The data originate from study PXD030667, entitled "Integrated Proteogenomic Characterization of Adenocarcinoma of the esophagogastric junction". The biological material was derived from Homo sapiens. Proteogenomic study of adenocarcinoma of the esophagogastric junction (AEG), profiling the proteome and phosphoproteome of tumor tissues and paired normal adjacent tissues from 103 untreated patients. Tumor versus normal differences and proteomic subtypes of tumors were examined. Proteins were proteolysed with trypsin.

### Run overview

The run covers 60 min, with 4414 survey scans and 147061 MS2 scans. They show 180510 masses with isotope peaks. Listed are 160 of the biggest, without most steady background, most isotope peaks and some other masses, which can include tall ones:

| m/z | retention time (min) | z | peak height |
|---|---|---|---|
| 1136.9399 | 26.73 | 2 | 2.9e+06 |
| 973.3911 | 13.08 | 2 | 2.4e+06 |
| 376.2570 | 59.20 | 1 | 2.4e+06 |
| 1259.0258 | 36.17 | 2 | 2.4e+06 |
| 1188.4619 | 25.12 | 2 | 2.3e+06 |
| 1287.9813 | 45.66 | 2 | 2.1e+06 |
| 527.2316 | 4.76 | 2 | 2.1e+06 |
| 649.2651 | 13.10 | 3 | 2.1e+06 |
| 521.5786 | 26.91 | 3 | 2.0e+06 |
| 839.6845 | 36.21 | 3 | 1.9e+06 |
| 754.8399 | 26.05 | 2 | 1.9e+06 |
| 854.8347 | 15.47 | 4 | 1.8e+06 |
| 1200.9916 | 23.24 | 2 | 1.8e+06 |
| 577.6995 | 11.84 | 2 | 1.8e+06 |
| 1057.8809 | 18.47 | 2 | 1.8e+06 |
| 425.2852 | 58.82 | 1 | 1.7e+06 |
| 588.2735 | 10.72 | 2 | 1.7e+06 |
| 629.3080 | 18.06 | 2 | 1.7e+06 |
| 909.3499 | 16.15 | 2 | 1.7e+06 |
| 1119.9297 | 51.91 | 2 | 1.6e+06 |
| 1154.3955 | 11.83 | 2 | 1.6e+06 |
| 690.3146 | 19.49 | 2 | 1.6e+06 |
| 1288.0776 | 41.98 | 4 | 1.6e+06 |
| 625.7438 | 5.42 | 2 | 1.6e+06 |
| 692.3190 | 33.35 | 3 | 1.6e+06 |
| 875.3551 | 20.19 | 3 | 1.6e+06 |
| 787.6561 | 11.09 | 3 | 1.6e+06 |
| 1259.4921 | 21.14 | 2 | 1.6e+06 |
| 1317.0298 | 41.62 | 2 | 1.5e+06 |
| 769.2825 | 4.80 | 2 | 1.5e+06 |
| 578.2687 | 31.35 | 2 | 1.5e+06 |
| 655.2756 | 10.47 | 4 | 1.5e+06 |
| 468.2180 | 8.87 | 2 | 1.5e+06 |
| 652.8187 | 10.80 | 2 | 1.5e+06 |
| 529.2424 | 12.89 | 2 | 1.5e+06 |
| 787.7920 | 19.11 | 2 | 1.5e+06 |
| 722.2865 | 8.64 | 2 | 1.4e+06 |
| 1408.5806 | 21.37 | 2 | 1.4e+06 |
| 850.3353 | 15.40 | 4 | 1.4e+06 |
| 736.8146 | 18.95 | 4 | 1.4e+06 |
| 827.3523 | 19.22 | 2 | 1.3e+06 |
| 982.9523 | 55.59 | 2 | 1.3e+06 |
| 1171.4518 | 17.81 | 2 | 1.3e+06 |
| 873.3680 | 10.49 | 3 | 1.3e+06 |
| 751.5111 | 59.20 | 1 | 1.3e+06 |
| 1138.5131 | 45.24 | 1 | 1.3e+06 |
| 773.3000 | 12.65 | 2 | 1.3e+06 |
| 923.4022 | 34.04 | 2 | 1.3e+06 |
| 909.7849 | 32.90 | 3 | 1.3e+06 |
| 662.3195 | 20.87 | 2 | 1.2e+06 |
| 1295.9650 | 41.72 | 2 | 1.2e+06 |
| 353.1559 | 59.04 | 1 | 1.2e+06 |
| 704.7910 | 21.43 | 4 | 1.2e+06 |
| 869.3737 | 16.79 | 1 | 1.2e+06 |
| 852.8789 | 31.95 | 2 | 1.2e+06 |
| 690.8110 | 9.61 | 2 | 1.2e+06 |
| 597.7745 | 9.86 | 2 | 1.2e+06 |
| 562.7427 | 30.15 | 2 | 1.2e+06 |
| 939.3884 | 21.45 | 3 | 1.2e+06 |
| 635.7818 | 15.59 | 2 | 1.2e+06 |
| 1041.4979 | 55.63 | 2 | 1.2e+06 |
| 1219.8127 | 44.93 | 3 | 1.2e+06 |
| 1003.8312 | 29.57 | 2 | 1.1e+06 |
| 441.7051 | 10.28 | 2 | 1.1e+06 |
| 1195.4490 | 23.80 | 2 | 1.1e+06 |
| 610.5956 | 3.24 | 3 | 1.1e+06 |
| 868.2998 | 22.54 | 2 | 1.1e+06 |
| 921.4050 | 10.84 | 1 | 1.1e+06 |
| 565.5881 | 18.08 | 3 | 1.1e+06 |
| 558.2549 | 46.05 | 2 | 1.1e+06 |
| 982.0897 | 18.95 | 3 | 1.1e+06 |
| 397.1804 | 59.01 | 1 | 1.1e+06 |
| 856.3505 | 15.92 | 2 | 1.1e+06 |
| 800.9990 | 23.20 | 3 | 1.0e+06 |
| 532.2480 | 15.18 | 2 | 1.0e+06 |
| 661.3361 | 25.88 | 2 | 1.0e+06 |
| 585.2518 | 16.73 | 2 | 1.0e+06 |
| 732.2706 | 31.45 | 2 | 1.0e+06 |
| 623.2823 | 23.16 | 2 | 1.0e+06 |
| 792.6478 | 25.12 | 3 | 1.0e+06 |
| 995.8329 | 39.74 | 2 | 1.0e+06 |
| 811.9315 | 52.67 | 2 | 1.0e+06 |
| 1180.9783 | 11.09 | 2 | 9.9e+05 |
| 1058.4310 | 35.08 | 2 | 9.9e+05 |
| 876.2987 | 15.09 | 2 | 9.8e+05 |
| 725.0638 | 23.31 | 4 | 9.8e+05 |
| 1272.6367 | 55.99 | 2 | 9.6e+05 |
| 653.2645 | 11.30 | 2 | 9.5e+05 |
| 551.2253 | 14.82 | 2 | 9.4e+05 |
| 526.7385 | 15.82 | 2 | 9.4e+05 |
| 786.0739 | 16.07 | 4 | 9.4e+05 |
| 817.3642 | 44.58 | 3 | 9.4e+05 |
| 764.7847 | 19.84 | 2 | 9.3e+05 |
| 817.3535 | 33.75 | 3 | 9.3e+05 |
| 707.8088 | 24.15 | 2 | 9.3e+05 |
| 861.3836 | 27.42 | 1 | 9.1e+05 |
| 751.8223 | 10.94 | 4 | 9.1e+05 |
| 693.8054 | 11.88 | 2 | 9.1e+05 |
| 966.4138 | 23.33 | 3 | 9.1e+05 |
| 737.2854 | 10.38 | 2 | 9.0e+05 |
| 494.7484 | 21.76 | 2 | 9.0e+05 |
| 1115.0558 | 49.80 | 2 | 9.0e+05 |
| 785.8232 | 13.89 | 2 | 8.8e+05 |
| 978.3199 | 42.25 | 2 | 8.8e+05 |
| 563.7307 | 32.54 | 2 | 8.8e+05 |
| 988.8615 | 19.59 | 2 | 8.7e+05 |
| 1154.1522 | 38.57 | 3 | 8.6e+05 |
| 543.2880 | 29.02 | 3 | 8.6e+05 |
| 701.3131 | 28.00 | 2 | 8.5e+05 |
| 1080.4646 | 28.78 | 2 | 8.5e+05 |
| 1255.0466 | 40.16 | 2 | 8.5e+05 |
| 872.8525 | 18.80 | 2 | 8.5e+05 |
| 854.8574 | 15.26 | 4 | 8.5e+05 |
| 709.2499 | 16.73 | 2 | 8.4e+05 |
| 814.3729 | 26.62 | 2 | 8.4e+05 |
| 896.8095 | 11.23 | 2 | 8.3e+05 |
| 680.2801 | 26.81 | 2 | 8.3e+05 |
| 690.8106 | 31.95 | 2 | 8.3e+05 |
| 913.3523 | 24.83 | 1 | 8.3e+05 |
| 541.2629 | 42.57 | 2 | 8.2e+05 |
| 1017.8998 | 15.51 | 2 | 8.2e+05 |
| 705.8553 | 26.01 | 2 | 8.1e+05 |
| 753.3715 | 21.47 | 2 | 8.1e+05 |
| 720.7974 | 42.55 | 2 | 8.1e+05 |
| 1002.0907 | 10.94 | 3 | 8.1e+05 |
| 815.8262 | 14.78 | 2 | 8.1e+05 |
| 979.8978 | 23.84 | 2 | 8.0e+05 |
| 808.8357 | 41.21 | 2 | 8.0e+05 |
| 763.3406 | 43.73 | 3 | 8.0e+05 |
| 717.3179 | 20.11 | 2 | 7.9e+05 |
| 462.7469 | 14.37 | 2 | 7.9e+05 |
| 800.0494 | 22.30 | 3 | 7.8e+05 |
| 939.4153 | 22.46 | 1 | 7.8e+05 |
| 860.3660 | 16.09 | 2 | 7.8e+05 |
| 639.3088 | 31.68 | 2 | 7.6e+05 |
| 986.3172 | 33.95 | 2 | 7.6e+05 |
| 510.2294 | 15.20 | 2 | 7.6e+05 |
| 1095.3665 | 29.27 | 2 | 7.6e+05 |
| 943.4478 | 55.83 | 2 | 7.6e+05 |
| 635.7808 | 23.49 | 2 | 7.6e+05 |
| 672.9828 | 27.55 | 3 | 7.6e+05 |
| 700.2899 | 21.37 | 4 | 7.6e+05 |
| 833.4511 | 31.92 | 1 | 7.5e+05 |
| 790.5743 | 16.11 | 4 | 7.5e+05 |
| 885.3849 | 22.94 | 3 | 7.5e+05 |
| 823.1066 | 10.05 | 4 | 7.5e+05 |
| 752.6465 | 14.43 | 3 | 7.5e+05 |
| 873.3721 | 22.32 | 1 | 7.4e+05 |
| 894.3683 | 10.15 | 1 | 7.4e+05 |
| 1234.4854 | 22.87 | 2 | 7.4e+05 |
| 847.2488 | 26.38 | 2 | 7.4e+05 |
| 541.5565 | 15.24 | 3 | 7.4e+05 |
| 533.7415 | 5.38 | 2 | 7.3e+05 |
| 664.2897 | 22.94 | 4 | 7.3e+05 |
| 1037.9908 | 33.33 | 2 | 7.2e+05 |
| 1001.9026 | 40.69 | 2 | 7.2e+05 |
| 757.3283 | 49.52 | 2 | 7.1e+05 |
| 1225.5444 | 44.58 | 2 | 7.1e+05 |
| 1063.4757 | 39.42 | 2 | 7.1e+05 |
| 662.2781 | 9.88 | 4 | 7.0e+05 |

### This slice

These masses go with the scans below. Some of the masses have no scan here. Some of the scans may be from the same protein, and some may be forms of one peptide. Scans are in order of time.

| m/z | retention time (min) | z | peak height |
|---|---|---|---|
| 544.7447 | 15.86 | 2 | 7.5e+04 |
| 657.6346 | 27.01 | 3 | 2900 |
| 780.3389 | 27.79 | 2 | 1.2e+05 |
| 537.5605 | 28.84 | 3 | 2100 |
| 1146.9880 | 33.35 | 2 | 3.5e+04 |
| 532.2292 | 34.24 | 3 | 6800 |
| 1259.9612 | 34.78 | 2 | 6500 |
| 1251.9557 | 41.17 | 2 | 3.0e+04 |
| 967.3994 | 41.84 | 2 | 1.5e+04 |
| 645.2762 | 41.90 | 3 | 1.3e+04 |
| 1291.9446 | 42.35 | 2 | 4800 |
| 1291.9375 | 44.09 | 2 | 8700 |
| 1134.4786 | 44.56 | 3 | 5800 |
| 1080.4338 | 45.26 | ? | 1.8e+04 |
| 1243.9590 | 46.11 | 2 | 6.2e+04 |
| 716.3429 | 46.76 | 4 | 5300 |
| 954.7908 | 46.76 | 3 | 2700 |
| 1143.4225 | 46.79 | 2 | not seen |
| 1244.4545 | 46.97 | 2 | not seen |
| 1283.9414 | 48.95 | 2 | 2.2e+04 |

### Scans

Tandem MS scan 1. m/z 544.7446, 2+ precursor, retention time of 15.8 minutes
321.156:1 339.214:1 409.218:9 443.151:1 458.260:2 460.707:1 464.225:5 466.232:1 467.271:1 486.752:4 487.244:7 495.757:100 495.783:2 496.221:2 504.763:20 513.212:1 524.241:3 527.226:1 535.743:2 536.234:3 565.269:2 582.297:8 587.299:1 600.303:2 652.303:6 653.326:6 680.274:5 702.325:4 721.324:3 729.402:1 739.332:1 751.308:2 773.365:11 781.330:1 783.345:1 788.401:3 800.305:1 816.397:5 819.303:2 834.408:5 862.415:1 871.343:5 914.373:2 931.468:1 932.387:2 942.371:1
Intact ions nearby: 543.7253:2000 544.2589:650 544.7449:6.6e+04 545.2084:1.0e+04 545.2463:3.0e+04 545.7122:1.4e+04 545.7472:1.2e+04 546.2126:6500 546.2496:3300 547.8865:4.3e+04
Marked peaks:
409.218 → y3 +AYR
524.241 → y4 +D
652.303 → y5 +Q
819.303 → y6 +S[Phospho]
932.387 → y7 +L
680.274 → b5
751.308 → b6 +A
914.373 → b7 +Y
321.156 → y2-NH3
721.324 → y6-H3PO4
834.408 → y7-H3PO4
339.214 → b3-H3PO4
467.271 → b4-H3PO4
582.297 → b5-H3PO4
653.326 → b6-H3PO4
816.397 → b7-H3PO4
495.757 → precursor-H3PO4^2
535.743 → precursor-H2O^2
536.234 → precursor-NH3^2
Leading candidate: RLS[Phospho]QDAYR
Match confidence: 99%
Other possibilities: none in contention

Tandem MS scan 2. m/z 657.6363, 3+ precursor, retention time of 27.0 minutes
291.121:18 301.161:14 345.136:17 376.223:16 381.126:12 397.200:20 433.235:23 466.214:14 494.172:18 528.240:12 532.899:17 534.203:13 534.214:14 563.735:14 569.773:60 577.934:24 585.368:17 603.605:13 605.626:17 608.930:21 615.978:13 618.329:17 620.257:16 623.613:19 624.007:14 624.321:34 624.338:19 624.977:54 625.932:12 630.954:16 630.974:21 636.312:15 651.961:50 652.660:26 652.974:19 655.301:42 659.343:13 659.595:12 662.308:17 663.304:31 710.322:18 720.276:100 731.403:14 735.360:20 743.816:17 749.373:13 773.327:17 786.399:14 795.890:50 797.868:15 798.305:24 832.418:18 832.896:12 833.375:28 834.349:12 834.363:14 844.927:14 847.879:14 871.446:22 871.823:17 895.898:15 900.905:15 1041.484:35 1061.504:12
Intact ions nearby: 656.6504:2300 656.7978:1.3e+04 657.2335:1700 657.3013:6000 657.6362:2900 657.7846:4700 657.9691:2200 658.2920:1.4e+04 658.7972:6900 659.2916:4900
Marked peaks:
662.308 → y5
1041.484 → y8 +IEH
569.773 → y9^2 +P
795.890 → y13^2
381.126 → b3 +RGS[Phospho]
720.276 → b6 +PQN
833.375 → b7 +L
655.301 → b11^2
832.896 → b14^2 +HFA
624.977 → precursor-H3PO4^3
651.961 → precursor-NH3^3
Leading candidate: RGS[Phospho]PQNLPIEHHFAC[Carbamidomethyl]K
Match confidence: 90%
Other possibilities: none in contention

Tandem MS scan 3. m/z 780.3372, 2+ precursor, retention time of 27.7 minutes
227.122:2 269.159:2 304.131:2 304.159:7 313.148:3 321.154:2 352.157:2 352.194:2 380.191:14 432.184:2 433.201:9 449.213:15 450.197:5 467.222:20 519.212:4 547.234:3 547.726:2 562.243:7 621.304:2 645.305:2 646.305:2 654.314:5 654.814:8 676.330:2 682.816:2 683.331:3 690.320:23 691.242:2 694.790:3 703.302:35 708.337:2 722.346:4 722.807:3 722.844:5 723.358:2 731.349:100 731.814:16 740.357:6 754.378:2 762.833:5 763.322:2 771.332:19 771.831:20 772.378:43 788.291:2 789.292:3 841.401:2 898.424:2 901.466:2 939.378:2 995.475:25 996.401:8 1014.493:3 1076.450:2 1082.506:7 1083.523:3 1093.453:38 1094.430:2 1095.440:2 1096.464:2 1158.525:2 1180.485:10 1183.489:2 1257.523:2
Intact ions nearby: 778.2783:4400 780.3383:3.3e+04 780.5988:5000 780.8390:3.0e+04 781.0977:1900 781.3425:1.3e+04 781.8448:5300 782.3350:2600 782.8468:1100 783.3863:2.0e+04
Marked peaks:
304.159 → y2 +ER
433.201 → y3 +E
562.243 → y4 +E
772.378 → y6 +PL
939.378 → y7 +S[Phospho]
996.401 → y8 +G
1093.453 → y9 +P
547.234 → y9^2
1180.485 → y10 +S
703.302 → y12^2 +PQ
731.814 → y13^2 +G
380.191 → b4
467.222 → b5 +S
621.304 → b7 +PG
788.291 → b8 +S[Phospho]
754.378 → y6-H2O
841.401 → y7-H3PO4
898.424 → y8-H3PO4
995.475 → y9-H3PO4
1082.506 → y10-H3PO4
654.314 → y12-H3PO4^2
694.790 → y12-NH3^2
682.816 → y13-H3PO4^2
722.807 → y13-H2O^2
449.213 → b5-H2O
450.197 → b5-NH3
690.320 → b8-H3PO4
1158.525 → b12-H3PO4
352.194 → a4
731.349 → precursor-H3PO4^2
771.332 → precursor-H2O^2
771.831 → precursor-NH3^2
313.148 → int PQS
654.814 → y12-H3PO4^2 13C
Leading candidate: PGPQSPGS[Phospho]PLEEER
Match confidence: 99%
Other possibilities: none in contention

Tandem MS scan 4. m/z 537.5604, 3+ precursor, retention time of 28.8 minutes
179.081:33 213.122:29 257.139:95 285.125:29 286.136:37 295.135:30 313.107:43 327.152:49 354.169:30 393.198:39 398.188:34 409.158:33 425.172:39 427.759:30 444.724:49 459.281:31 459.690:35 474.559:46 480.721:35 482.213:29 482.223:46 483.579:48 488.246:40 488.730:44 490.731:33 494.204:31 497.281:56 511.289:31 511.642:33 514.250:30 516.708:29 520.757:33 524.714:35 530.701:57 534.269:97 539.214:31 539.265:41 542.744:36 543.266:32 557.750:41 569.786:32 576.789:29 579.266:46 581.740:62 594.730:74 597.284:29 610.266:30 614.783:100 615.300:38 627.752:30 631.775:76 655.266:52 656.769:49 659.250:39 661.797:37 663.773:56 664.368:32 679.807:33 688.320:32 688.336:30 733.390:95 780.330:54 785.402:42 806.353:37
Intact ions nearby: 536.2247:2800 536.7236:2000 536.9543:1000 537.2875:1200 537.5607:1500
Marked peaks:
663.773 → y10^2
530.701 → b8^2
594.730 → b9^2 +Q
659.250 → b10^2 +E
614.783 → y10-H3PO4^2
631.775 → y10-CH4SO^2
655.266 → y10-NH3^2
688.320 → y11-H3PO4^2
425.172 → b7-H3PO4^2
610.266 → b10-H3PO4^2
257.139 → a2
Leading candidate: HFPM[Oxidation]NHS[Phospho]LQEFK
Match confidence: 99%
Other possibilities: none in contention

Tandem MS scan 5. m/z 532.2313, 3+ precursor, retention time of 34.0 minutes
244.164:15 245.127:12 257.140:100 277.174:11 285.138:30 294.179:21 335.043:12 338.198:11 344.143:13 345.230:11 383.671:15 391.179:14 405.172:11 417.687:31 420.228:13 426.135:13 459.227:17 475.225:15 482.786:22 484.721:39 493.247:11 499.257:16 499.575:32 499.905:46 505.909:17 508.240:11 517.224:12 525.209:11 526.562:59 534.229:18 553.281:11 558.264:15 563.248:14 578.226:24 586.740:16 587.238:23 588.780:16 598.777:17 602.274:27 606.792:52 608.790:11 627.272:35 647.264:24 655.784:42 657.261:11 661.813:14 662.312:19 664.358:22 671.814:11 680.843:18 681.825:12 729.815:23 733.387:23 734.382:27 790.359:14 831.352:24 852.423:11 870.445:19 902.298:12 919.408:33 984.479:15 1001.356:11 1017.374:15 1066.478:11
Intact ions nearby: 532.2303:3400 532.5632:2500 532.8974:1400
Marked peaks:
294.179 → y2 +FK
664.358 → y5 +LQE
831.352 → y6 +S[Phospho]
484.721 → y7^2 +H
405.172 → y9^3 +MN
655.784 → y10^2 +P
285.138 → b2 +HF
627.272 → b5 +PMN
586.740 → b9^2
733.387 → y6-H3PO4
870.445 → y7-H3PO4
984.479 → y8-H3PO4
558.264 → y9-H3PO4^2
606.792 → y10-H3PO4^2
647.264 → y10-NH3^2
578.226 → b9-NH3^2
602.274 → b10-H3PO4^2
257.140 → a2
499.575 → precursor-H3PO4^3
526.562 → precursor-NH3^3
245.127 → int FP
499.905 → precursor-H3PO4^3 13C
Leading candidate: HFPMNHS[Phospho]LQEFK
Match confidence: 99%
Other possibilities: none in contention

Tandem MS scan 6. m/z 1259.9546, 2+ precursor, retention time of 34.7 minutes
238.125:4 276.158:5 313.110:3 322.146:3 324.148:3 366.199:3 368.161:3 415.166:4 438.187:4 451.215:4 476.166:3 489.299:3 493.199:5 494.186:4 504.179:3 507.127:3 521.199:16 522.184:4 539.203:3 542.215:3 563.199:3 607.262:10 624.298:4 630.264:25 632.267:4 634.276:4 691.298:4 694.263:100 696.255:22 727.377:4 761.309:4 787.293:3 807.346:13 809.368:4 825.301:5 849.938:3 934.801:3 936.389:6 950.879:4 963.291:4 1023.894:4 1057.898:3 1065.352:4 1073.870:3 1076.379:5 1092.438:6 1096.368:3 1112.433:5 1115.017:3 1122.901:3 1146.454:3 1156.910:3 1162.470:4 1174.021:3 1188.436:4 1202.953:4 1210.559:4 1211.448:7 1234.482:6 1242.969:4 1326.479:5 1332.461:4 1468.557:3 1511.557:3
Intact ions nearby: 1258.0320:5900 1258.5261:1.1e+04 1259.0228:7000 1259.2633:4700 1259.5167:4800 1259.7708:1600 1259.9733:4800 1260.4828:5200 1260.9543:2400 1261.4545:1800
Marked peaks:
694.263 → y5
807.346 → y6 +L
936.389 → y7 +E
1332.461 → y11
539.203 → b5
630.264 → y5-CH4SO
1234.482 → y11-H3PO4
521.199 → b5-H2O
522.184 → b5-NH3
634.276 → b6-H2O
691.298 → b7-H2O
451.215 → int SSYL
Leading candidate: SNSSYLGSDEM[Oxidation]GS[Phospho]GDELPC[Carbamidomethyl]DM[Oxidation]R
Match confidence: 60%
Other possibilities: none in contention

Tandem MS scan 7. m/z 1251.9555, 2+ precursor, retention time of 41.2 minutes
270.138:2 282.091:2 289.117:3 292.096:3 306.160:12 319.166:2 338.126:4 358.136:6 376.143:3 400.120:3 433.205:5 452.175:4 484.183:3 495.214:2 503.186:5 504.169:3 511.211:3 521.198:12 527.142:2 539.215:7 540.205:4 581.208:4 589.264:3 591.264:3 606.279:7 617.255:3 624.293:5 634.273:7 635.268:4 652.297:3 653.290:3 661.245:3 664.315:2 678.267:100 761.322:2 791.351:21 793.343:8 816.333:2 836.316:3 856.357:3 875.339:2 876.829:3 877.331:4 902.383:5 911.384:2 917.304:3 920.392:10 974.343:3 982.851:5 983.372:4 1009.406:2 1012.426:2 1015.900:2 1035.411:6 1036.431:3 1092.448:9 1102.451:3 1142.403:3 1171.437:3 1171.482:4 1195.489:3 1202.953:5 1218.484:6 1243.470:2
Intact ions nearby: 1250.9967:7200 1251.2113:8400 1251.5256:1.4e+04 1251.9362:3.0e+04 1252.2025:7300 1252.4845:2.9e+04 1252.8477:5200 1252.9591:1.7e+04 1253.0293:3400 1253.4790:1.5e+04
Marked peaks:
306.160 → y2 +MR
581.208 → y4 +C[Carbamidomethyl]D
678.267 → y5 +P
791.351 → y6 +L
920.392 → y7 +E
1035.411 → y8 +D
1092.448 → y9 +G
982.851 → y17^2
289.117 → b3 +SNS
376.143 → b4 +S
539.215 → b5 +Y
652.297 → b6 +L
911.384 → b9 +GSD
661.245 → y5-NH3
902.383 → y7-H2O
1218.484 → y11-H3PO4
877.331 → y16-H3PO4^2
917.304 → y16-H2O^2
974.343 → y17-NH3^2
1102.451 → y20-H3PO4^2
1142.403 → y20-H2O^2
358.136 → b4-H2O
521.198 → b5-H2O
634.273 → b6-H2O
635.268 → b6-NH3
511.211 → a5
624.293 → a6
1202.953 → precursor-H3PO4^2
1243.470 → precursor-NH3^2
452.175 → int NSSY
Leading candidate: SNSSYLGSDEM[Oxidation]GS[Phospho]GDELPC[Carbamidomethyl]DMR
Match confidence: 95%
Other possibilities: none in contention

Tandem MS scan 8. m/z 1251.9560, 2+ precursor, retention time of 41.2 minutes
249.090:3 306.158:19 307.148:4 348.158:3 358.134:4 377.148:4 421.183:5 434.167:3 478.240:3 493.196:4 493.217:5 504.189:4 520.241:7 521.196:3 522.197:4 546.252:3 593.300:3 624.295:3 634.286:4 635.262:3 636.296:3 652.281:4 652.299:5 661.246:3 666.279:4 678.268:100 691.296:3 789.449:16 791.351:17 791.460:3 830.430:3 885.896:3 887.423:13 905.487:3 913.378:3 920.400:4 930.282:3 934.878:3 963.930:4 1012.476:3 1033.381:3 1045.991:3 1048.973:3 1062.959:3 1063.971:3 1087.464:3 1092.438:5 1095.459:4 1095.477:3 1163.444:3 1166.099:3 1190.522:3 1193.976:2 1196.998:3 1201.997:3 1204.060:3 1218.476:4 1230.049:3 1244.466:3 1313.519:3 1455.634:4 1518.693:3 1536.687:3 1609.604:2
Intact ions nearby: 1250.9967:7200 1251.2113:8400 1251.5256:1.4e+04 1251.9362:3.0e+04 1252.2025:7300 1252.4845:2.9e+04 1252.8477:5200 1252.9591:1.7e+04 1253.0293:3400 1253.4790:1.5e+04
Same precursor as scan 7 and at about the same time. Shared peaks include that scan's b6, y2, y5, y6, y7 and y9.
Marked peaks:
306.158 → y2 +MR
421.183 → y3 +D
678.268 → y5 +PC[Carbamidomethyl]
791.351 → y6 +L
920.400 → y7 +E
1092.438 → y9 +GD
652.299 → b6
1244.466 → b12
661.246 → y5-NH3
1218.476 → y11-H3PO4
1609.604 → y14-H3PO4
358.134 → b4-H2O
521.196 → b5-H2O
634.286 → b6-H2O
635.262 → b6-NH3
691.296 → b7-H2O
624.295 → a6
Leading candidate: SNSSYLGSDEM[Oxidation]GS[Phospho]GDELPC[Carbamidomethyl]DMR
Match confidence: 90%
Other possibilities: none in contention

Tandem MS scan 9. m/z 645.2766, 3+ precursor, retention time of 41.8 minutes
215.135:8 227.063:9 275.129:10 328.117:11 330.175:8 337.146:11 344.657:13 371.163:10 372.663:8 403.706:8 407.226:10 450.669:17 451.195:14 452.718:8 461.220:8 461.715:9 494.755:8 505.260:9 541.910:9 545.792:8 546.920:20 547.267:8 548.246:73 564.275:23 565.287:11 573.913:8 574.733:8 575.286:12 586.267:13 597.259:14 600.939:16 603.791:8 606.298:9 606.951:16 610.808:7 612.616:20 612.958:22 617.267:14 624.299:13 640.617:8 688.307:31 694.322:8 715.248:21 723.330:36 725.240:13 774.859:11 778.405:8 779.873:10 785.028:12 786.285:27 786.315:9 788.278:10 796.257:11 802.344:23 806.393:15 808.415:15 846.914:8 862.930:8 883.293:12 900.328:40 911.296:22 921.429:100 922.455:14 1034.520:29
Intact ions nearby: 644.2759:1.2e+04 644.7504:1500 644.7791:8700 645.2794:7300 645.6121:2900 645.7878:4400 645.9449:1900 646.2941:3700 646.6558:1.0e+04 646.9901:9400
Marked peaks:
548.246 → y4
715.248 → y5 +S[Phospho]
786.285 → y6 +A
900.328 → y7 +N
450.669 → y7^2
451.195 → b4
564.275 → b5 +I
806.393 → b7 +LE
403.706 → b7^2
921.429 → b8 +D
461.220 → b8^2
1034.520 → b9 +I
617.267 → y5-H3PO4
688.307 → y6-H3PO4
344.657 → y6-H3PO4^2
802.344 → y7-H3PO4
883.293 → y7-NH3
330.175 → b6-H2O^2
778.405 → a7
612.616 → precursor-H3PO4^3
Leading candidate: TPHDILEDINAS[Phospho]PEM[Oxidation]R
Match confidence: 99%
Other possibilities: none in contention

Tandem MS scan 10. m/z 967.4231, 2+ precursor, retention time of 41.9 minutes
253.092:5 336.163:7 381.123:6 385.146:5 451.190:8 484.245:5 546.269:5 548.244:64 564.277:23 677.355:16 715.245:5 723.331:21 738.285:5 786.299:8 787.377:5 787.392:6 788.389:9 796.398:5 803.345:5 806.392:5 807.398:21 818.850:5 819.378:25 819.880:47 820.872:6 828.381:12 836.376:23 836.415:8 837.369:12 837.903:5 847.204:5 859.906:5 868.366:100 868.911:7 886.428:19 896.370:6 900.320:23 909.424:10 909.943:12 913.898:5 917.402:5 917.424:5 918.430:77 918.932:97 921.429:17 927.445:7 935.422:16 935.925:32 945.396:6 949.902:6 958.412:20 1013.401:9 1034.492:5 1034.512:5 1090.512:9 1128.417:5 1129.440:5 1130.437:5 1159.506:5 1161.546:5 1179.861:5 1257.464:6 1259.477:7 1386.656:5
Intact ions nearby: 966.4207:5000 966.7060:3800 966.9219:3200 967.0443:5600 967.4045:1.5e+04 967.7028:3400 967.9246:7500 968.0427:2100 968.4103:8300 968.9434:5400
Same neutral mass as scan 9, at another charge and at about the same time. Shared peaks include scan 9's b5, b7, b8, b9, y4, y5, y6 and y7.
Marked peaks:
548.244 → y4
715.245 → y5 +S[Phospho]
786.299 → y6 +A
900.320 → y7 +N
1013.401 → y8 +I
1128.417 → y9 +D
1257.464 → y10 +E
868.366 → y14^2
336.163 → b3 +TPH
451.190 → b4 +D
564.277 → b5 +I
677.355 → b6 +L
806.392 → b7 +E
921.429 → b8 +D
1034.512 → b9 +I
484.245 → y4-CH4SO
1159.506 → y10-H3PO4
819.378 → y14-H3PO4^2
546.269 → b5-H2O
788.389 → b7-H2O
918.430 → precursor-H3PO4^2
958.412 → precursor-H2O^2
253.092 → int HD
819.880 → y14-H3PO4^2 13C
918.932 → precursor-H3PO4^2 13C
Leading candidate: TPHDILEDINAS[Phospho]PEM[Oxidation]R
Match confidence: 99%
Other possibilities: none in contention

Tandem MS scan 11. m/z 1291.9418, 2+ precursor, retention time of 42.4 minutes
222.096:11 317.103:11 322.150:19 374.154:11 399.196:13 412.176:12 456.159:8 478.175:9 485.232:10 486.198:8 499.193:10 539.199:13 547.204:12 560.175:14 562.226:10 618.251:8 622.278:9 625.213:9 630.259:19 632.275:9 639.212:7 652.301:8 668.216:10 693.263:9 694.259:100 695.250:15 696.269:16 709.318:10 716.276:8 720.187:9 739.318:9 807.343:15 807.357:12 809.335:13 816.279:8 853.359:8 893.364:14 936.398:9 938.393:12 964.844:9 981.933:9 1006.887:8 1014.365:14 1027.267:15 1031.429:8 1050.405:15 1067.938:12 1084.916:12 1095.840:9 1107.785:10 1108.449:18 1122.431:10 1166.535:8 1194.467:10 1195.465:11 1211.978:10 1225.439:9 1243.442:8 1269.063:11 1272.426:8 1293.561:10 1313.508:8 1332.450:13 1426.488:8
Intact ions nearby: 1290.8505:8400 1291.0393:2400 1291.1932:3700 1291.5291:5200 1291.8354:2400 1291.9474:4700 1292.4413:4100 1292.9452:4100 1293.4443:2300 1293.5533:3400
Marked peaks:
322.150 → y2 +M[Oxidation]R
694.259 → y5 +PC[Carbamidomethyl]D
807.343 → y6 +L
936.398 → y7 +E
1108.449 → y9 +GD
1332.450 → y11 +GS[Phospho]
539.199 → b5
652.301 → b6 +L
709.318 → b7 +G
630.259 → y5-CH4SO
1095.840 → y18-NH3^2
893.364 → b9-H3PO4
486.198 → int LPC[Carbamidomethyl]D
Leading candidate: SNSSYLGS[Phospho]DEMGS[Phospho]GDELPC[Carbamidomethyl]DM[Oxidation]R
Match confidence: 65%
Other possibilities: S[Phospho]NSSYLGSDEMGS[Phospho]GDELPC[Carbamidomethyl]DM[Oxidation]R (confidence 10%)

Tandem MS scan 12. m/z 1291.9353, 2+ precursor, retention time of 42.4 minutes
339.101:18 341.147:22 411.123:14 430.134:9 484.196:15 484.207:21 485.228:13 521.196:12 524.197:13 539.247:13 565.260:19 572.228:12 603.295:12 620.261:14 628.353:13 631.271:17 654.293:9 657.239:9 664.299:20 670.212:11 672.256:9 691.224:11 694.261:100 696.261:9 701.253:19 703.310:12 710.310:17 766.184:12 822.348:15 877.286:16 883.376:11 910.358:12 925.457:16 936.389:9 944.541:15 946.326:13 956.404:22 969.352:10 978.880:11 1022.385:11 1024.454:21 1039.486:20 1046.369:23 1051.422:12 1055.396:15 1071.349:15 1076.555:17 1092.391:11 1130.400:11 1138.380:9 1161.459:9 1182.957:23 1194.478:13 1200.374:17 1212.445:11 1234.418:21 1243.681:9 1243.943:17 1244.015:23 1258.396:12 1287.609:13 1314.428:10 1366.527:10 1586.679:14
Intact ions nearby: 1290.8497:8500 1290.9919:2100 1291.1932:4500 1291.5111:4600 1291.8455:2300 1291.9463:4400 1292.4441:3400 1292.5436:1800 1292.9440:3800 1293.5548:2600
Marked peaks:
694.261 → y5
936.389 → y7 +EL
1051.422 → y8 +D
1366.527 → y12-NH3
1055.396 → y18-H2O^2
521.196 → b5-H3PO4
Leading candidate: S[Phospho]NSSYLGS[Phospho]DEMGSGDELPC[Carbamidomethyl]DM[Oxidation]R
Match confidence: 15%
Other possibilities: S[Phospho]NSSYLGSDEMGS[Phospho]GDELPC[Carbamidomethyl]DM[Oxidation]R (confidence 15%); SNSSYLGS[Phospho]DEMGS[Phospho]GDELPC[Carbamidomethyl]DM[Oxidation]R (confidence 5%)

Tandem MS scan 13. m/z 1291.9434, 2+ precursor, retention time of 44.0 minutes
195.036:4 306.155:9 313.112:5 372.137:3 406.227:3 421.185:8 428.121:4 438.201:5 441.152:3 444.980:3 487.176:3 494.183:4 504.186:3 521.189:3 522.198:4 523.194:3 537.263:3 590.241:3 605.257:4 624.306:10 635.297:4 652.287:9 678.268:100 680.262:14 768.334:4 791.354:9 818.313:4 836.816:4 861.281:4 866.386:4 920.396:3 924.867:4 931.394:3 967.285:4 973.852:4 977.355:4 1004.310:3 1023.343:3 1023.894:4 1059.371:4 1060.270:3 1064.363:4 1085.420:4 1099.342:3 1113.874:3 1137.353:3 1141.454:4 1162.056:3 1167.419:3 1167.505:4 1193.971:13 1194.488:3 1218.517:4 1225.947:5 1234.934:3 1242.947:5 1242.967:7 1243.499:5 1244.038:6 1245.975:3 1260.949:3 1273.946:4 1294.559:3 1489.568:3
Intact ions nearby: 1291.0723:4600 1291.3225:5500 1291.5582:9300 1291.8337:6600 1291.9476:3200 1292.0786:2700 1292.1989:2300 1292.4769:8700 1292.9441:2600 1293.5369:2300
Relative to scan 8, the neutral mass is about 79.97 Da heavier. Recurring here: scan 8's b6, y2, y3, y5, y6 and y7.
Marked peaks:
306.155 → y2 +MR
421.185 → y3 +D
678.268 → y5 +PC[Carbamidomethyl]
791.354 → y6 +L
920.396 → y7 +E
652.287 → b6
973.852 → y17-H3PO4^2
521.189 → b5-H2O
1242.947 → precursor-H3PO4^2
Leading candidate: SNSSYLGS[Phospho]DEM[Oxidation]GS[Phospho]GDELPC[Carbamidomethyl]DMR
Match confidence: 70%
Other possibilities: S[Phospho]NSSYLGSDEM[Oxidation]GS[Phospho]GDELPC[Carbamidomethyl]DMR (confidence 10%)

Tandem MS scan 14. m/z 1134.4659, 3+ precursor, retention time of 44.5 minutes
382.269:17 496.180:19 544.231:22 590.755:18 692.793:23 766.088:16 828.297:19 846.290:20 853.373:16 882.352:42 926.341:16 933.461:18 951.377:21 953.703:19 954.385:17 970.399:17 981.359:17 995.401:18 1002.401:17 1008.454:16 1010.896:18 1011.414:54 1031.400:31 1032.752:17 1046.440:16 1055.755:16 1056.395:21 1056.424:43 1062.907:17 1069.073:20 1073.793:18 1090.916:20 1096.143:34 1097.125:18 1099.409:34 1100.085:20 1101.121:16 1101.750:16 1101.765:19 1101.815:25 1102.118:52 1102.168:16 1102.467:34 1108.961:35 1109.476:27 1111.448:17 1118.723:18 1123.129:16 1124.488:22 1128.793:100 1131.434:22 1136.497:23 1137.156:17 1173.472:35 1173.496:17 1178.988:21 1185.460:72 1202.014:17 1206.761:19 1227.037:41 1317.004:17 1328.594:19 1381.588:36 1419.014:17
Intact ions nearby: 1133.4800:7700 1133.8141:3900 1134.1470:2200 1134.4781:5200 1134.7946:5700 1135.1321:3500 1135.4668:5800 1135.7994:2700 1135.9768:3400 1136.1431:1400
Marked peaks:
882.352 → y7
1056.424 → y9 +SS
1185.460 → y10 +E
1381.588 → y12 +PV
1031.400 → y17^2
544.231 → b5
1136.497 → b10
1010.896 → b17^2
1108.961 → b19^2 +PV
1173.496 → b20^2 +E
951.377 → y8-H2O
1002.401 → b17-NH3^2
1124.488 → b20-H3PO4^2
1101.815 → precursor-H3PO4^3
1128.793 → precursor-NH3^3
Leading candidate: VSNQDSKS[Phospho]PLGFYC[Carbamidomethyl]DQNPVESSMC[Carbamidomethyl]QSNSR
Match confidence: 65%
Other possibilities: VSNQDS[Phospho]KSPLGFYC[Carbamidomethyl]DQNPVESSMC[Carbamidomethyl]QSNSR (confidence 15%); VS[Phospho]NQDSKSPLGFYC[Carbamidomethyl]DQNPVESSMC[Carbamidomethyl]QSNSR (confidence 5%)

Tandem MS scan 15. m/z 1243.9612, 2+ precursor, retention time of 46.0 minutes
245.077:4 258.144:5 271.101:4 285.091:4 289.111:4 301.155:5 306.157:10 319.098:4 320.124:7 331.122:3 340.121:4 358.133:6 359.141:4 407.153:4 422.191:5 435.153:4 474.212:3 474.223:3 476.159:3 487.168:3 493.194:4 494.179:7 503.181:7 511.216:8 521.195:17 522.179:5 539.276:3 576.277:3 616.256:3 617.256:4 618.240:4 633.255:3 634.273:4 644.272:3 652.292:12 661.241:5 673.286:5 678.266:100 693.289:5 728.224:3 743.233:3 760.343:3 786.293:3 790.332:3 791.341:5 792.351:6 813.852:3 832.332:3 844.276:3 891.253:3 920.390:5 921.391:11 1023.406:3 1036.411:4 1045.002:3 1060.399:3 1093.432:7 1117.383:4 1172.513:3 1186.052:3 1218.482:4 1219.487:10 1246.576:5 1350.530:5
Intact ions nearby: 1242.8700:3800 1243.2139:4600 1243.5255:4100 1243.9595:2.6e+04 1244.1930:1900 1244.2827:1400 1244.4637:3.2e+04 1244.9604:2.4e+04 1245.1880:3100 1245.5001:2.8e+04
Compared with scan 7, the neutral mass is about 15.99 Da lighter. Shared peaks include scan 7's b3, b6, y2, y5, y6 and y7.
Marked peaks:
306.157 → y2 +MR
678.266 → y5 +PC[Carbamidomethyl]D
791.341 → y6 +L
920.390 → y7 +E
289.111 → b3 +SNS
652.292 → b6 +SYL
661.241 → y5-NH3
1218.482 → y11-H3PO4
271.101 → b3-H2O
358.133 → b4-H2O
521.195 → b5-H2O
522.179 → b5-NH3
634.273 → b6-H2O
245.077 → int DE
258.144 → int LGS
Leading candidate: SNSSYLGSDEMGS[Phospho]GDELPC[Carbamidomethyl]DMR
Match confidence: 85%
Other possibilities: none in contention

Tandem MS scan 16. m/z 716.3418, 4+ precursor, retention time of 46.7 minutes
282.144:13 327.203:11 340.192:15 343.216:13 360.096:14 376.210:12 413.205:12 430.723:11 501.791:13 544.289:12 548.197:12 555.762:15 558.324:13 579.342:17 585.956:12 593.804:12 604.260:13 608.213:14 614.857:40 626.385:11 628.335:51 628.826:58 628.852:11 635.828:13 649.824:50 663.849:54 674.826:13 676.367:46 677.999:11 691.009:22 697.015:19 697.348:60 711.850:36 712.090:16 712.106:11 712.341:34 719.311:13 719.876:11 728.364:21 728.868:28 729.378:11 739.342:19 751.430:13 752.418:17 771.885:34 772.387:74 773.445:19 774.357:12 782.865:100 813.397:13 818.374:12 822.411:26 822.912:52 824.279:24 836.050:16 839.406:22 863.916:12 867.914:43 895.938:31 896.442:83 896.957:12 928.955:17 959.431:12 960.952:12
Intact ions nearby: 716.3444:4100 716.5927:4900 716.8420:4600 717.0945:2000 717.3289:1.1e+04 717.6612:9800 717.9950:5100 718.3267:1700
Marked peaks:
818.374 → y7
674.826 → y12^2
739.342 → y13^2 +E
782.865 → y14^2 +S
839.406 → y15^2 +L
867.914 → y16^2 +G
697.015 → y20^3
836.050 → y23^3 +HS[Phospho]L
774.357 → b6
649.824 → b12^2
928.955 → b17^2
340.192 → b3-NH3
676.367 → b6-H3PO4
555.762 → b10-H2O^2
544.289 → b11-H3PO4^2
863.916 → b16-NH3^2
711.850 → precursor-H2O^4
712.090 → precursor-NH3^4
712.106 → precursor-H2O^4 13C
712.341 → precursor-NH3^4 13C
Leading candidate: DLKHS[Phospho]LPSGLGLSETQITSHGFDNTK
Match confidence: 85%
Other possibilities: none in contention

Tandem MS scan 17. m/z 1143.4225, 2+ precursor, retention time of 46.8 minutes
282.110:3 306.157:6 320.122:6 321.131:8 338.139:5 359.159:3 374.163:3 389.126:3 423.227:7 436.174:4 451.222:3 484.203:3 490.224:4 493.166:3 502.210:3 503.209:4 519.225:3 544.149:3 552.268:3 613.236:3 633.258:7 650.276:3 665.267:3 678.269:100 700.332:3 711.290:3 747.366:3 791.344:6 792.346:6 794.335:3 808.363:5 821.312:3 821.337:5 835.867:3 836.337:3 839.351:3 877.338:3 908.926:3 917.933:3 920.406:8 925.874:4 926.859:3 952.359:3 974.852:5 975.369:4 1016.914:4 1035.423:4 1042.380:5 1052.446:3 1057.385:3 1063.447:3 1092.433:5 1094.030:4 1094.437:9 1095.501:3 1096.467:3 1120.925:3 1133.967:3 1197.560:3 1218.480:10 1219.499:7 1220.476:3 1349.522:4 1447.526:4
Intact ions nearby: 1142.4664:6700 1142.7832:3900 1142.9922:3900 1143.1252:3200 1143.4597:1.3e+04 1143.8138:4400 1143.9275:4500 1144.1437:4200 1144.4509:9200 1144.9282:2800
Compared with scan 15, this peptide measures about 201.08 Da lighter. Shared peaks include scan 15's y2, y5, y6 and y7. Moved by the same mass: scan 15's b6 to 451.222 (b4 here).
Marked peaks:
306.157 → y2 +MR
678.269 → y5 +PC[Carbamidomethyl]D
791.344 → y6 +L
920.406 → y7 +E
1035.423 → y8 +D
1092.433 → y9 +G
1447.526 → y12 +MGS[Phospho]
974.852 → y17^2
338.139 → b3 +SSY
451.222 → b4 +L
839.351 → b8
1218.480 → y11-H3PO4
1349.522 → y12-H3PO4
925.874 → y17-H3PO4^2
320.122 → b3-H2O
490.224 → b5-H2O
821.337 → b8-H2O
952.359 → b9-H2O
423.227 → a4
1094.437 → precursor-H3PO4^2
792.346 → y6 13C
Leading candidate: SSYLGSDEMGS[Phospho]GDELPC[Carbamidomethyl]DMR
Match confidence: 99%
Other possibilities: none in contention

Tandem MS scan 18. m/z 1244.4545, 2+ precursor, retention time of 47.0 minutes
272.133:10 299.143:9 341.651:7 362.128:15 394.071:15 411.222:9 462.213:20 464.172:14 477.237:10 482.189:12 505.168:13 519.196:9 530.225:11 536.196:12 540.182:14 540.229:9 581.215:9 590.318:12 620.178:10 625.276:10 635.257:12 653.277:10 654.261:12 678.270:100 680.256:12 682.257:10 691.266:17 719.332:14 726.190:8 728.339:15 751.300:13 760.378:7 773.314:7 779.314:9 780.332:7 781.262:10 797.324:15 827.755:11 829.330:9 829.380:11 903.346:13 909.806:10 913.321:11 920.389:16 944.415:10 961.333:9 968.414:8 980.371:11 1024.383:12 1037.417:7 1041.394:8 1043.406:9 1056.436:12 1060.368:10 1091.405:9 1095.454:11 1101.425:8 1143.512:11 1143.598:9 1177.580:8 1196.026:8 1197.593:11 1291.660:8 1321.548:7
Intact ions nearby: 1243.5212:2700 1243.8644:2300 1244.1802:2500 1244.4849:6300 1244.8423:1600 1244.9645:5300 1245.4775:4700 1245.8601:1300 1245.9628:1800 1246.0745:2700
Marked peaks:
581.215 → y4
678.270 → y5 +P
920.389 → y7 +EL
635.257 → b6-H3PO4
779.314 → b8-H3PO4
Leading candidate: S[Phospho]N[Deamidated]SSYLGSDEMGSGDELPC[Carbamidomethyl]DMR
Match confidence: 30%
Other possibilities: S[Phospho]NSSYLGSDEMGSGDELPC[Carbamidomethyl]DMR with an M+1 precursor (confidence 10%); SNSSYLGSDEMGS[Phospho]GDELPC[Carbamidomethyl]DMR with an M+1 precursor (confidence 10%)

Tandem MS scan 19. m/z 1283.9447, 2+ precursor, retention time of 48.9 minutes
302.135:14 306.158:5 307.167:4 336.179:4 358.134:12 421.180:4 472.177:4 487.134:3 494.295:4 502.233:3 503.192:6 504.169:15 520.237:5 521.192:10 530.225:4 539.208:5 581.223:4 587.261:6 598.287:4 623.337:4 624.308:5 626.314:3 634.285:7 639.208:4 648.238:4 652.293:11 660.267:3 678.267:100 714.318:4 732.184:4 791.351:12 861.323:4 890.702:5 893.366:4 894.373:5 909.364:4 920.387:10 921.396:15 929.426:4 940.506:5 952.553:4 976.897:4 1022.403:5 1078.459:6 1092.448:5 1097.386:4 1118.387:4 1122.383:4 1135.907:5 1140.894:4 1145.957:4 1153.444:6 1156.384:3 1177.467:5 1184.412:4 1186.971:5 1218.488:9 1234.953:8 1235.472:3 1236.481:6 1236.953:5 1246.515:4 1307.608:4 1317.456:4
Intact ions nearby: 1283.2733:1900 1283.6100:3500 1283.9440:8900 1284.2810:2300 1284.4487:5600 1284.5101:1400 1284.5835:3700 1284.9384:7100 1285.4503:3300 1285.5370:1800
Relative to scan 15, this peptide measures about 79.97 Da heavier. Shared peaks include scan 15's b6, y2, y5, y6 and y7.
Marked peaks:
306.158 → y2 +MR
421.180 → y3 +D
581.223 → y4 +C[Carbamidomethyl]
678.267 → y5 +P
791.351 → y6 +L
920.387 → y7 +E
1092.448 → y9 +GD
539.208 → b5
652.293 → b6 +L
660.267 → y5-H2O
1218.488 → y11-H3PO4
358.134 → b4-H2O
521.192 → b5-H2O
634.285 → b6-H2O
893.366 → b9-H3PO4
1022.403 → b10-H3PO4
1153.444 → b11-H3PO4
1234.953 → precursor-H3PO4^2
Leading candidate: SNSSYLGS[Phospho]DEMGS[Phospho]GDELPC[Carbamidomethyl]DMR
Match confidence: 95%
Other possibilities: none in contention

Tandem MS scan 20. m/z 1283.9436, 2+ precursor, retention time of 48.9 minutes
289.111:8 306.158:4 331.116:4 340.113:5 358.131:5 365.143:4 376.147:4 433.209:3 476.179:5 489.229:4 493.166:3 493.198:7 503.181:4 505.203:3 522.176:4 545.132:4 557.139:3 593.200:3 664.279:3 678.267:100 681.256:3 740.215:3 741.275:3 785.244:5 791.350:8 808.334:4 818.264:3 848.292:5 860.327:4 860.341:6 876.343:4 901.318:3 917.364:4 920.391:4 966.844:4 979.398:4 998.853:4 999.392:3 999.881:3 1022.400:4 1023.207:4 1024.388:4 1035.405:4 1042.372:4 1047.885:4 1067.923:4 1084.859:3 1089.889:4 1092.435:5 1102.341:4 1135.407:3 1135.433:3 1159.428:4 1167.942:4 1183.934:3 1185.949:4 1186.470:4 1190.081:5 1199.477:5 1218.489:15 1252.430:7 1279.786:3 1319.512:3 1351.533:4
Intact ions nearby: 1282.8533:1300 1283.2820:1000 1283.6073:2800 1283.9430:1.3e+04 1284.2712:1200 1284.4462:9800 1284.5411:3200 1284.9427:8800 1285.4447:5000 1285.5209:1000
The same precursor as scan 19 and at about the same time. Recurring here: that scan's y2, y5, y6, y7 and y9.
Marked peaks:
306.158 → y2 +MR
678.267 → y5 +PC[Carbamidomethyl]D
791.350 → y6 +L
920.391 → y7 +E
1035.405 → y8 +D
1092.435 → y9 +G
289.111 → b3 +SNS
376.147 → b4 +S
1218.489 → y11-H3PO4
358.131 → b4-H2O
522.176 → b5-NH3
1022.400 → b10-H3PO4
Leading candidate: SNSSYLGS[Phospho]DEMGS[Phospho]GDELPC[Carbamidomethyl]DMR
Match confidence: 75%
Other possibilities: SNSS[Phospho]YLGSDEMGS[Phospho]GDELPC[Carbamidomethyl]DMR (confidence 10%)

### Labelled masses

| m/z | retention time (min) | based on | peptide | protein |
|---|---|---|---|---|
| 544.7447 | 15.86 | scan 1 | RLS[Phospho]QDAYR | NCF1B (or a close relative) |
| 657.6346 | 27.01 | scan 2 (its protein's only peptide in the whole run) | RGS[Phospho]PQNLPIEHHFAC[Carbamidomethyl]K | ZNF275 (rests on one peptide) |
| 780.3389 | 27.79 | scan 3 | PGPQSPGS[Phospho]PLEEER | NCF1B (or a close relative) |
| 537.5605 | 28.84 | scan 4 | HFPM[Oxidation]NHS[Phospho]LQEFK | PREX1 |
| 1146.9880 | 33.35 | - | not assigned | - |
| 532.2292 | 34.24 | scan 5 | HFPMNHS[Phospho]LQEFK | PREX1 |
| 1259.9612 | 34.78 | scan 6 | SNSSYLGSDEM[Oxidation]GS[Phospho]GDELPC[Carbamidomethyl]DM[Oxidation]R (uncertain) | PREX1, if the peptide is right |
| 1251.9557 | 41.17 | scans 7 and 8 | SNSSYLGSDEM[Oxidation]GS[Phospho]GDELPC[Carbamidomethyl]DMR | PREX1 |
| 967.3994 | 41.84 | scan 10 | TPHDILEDINAS[Phospho]PEM[Oxidation]R | NCOA3 |
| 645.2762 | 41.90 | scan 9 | TPHDILEDINAS[Phospho]PEM[Oxidation]R | NCOA3 |
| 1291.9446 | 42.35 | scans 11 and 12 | SNSSYLGS[Phospho]DEMGS[Phospho]GDELPC[Carbamidomethyl]DM[Oxidation]R (uncertain) | PREX1, if the peptide is right |
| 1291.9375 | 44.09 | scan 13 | SNSSYLGS[Phospho]DEM[Oxidation]GS[Phospho]GDELPC[Carbamidomethyl]DMR (uncertain) | PREX1, if the peptide is right |
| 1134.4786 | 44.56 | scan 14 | VSNQDSKS[Phospho]PLGFYC[Carbamidomethyl]DQNPVESSMC[Carbamidomethyl]QSNSR (site uncertain) | NCOA3 |
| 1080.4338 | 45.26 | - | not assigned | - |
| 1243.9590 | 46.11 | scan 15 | SNSSYLGSDEMGS[Phospho]GDELPC[Carbamidomethyl]DMR | PREX1 |
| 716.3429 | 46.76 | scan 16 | DLKHS[Phospho]LPSGLGLSETQITSHGFDNTK | ARFIP1 |
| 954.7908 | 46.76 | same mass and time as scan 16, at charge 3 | DLKHS[Phospho]LPSGLGLSETQITSHGFDNTK | ARFIP1 |
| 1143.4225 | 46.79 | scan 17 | SSYLGSDEMGS[Phospho]GDELPC[Carbamidomethyl]DMR | PREX1 |
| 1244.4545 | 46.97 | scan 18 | S[Phospho]N[Deamidated]SSYLGSDEMGSGDELPC[Carbamidomethyl]DMR (only a guess) | PREX1, if the peptide is right |
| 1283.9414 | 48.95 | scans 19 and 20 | SNSSYLGS[Phospho]DEMGS[Phospho]GDELPC[Carbamidomethyl]DMR | PREX1 |

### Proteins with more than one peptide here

- Scans 1 and 3: 2 peptides of Putative neutrophil cytosol factor 1B (NCF1B, A6NI72). These scans cover residues 319-326 and 342-355 of its 391 residues. Each could also come from a close relative.
- Scans 4, 5, 7, 8, 15, 17, 19 and 20: 3 peptides of Phosphatidylinositol 3,4,5-trisphosphate-dependent Rac exchanger 1 protein (PREX1, Q8TCU6). These scans cover residues 1188-1209 and 1250-1261 of its 1659 residues. Scans 6, 11, 12, 13 and 18 may belong here too.
- Scans 9, 10 and 14: 2 peptides of Nuclear receptor coactivator 3 (NCOA3, Q9Y6Q9). These scans cover residues 203-218 and 562-590 of its 1424 residues.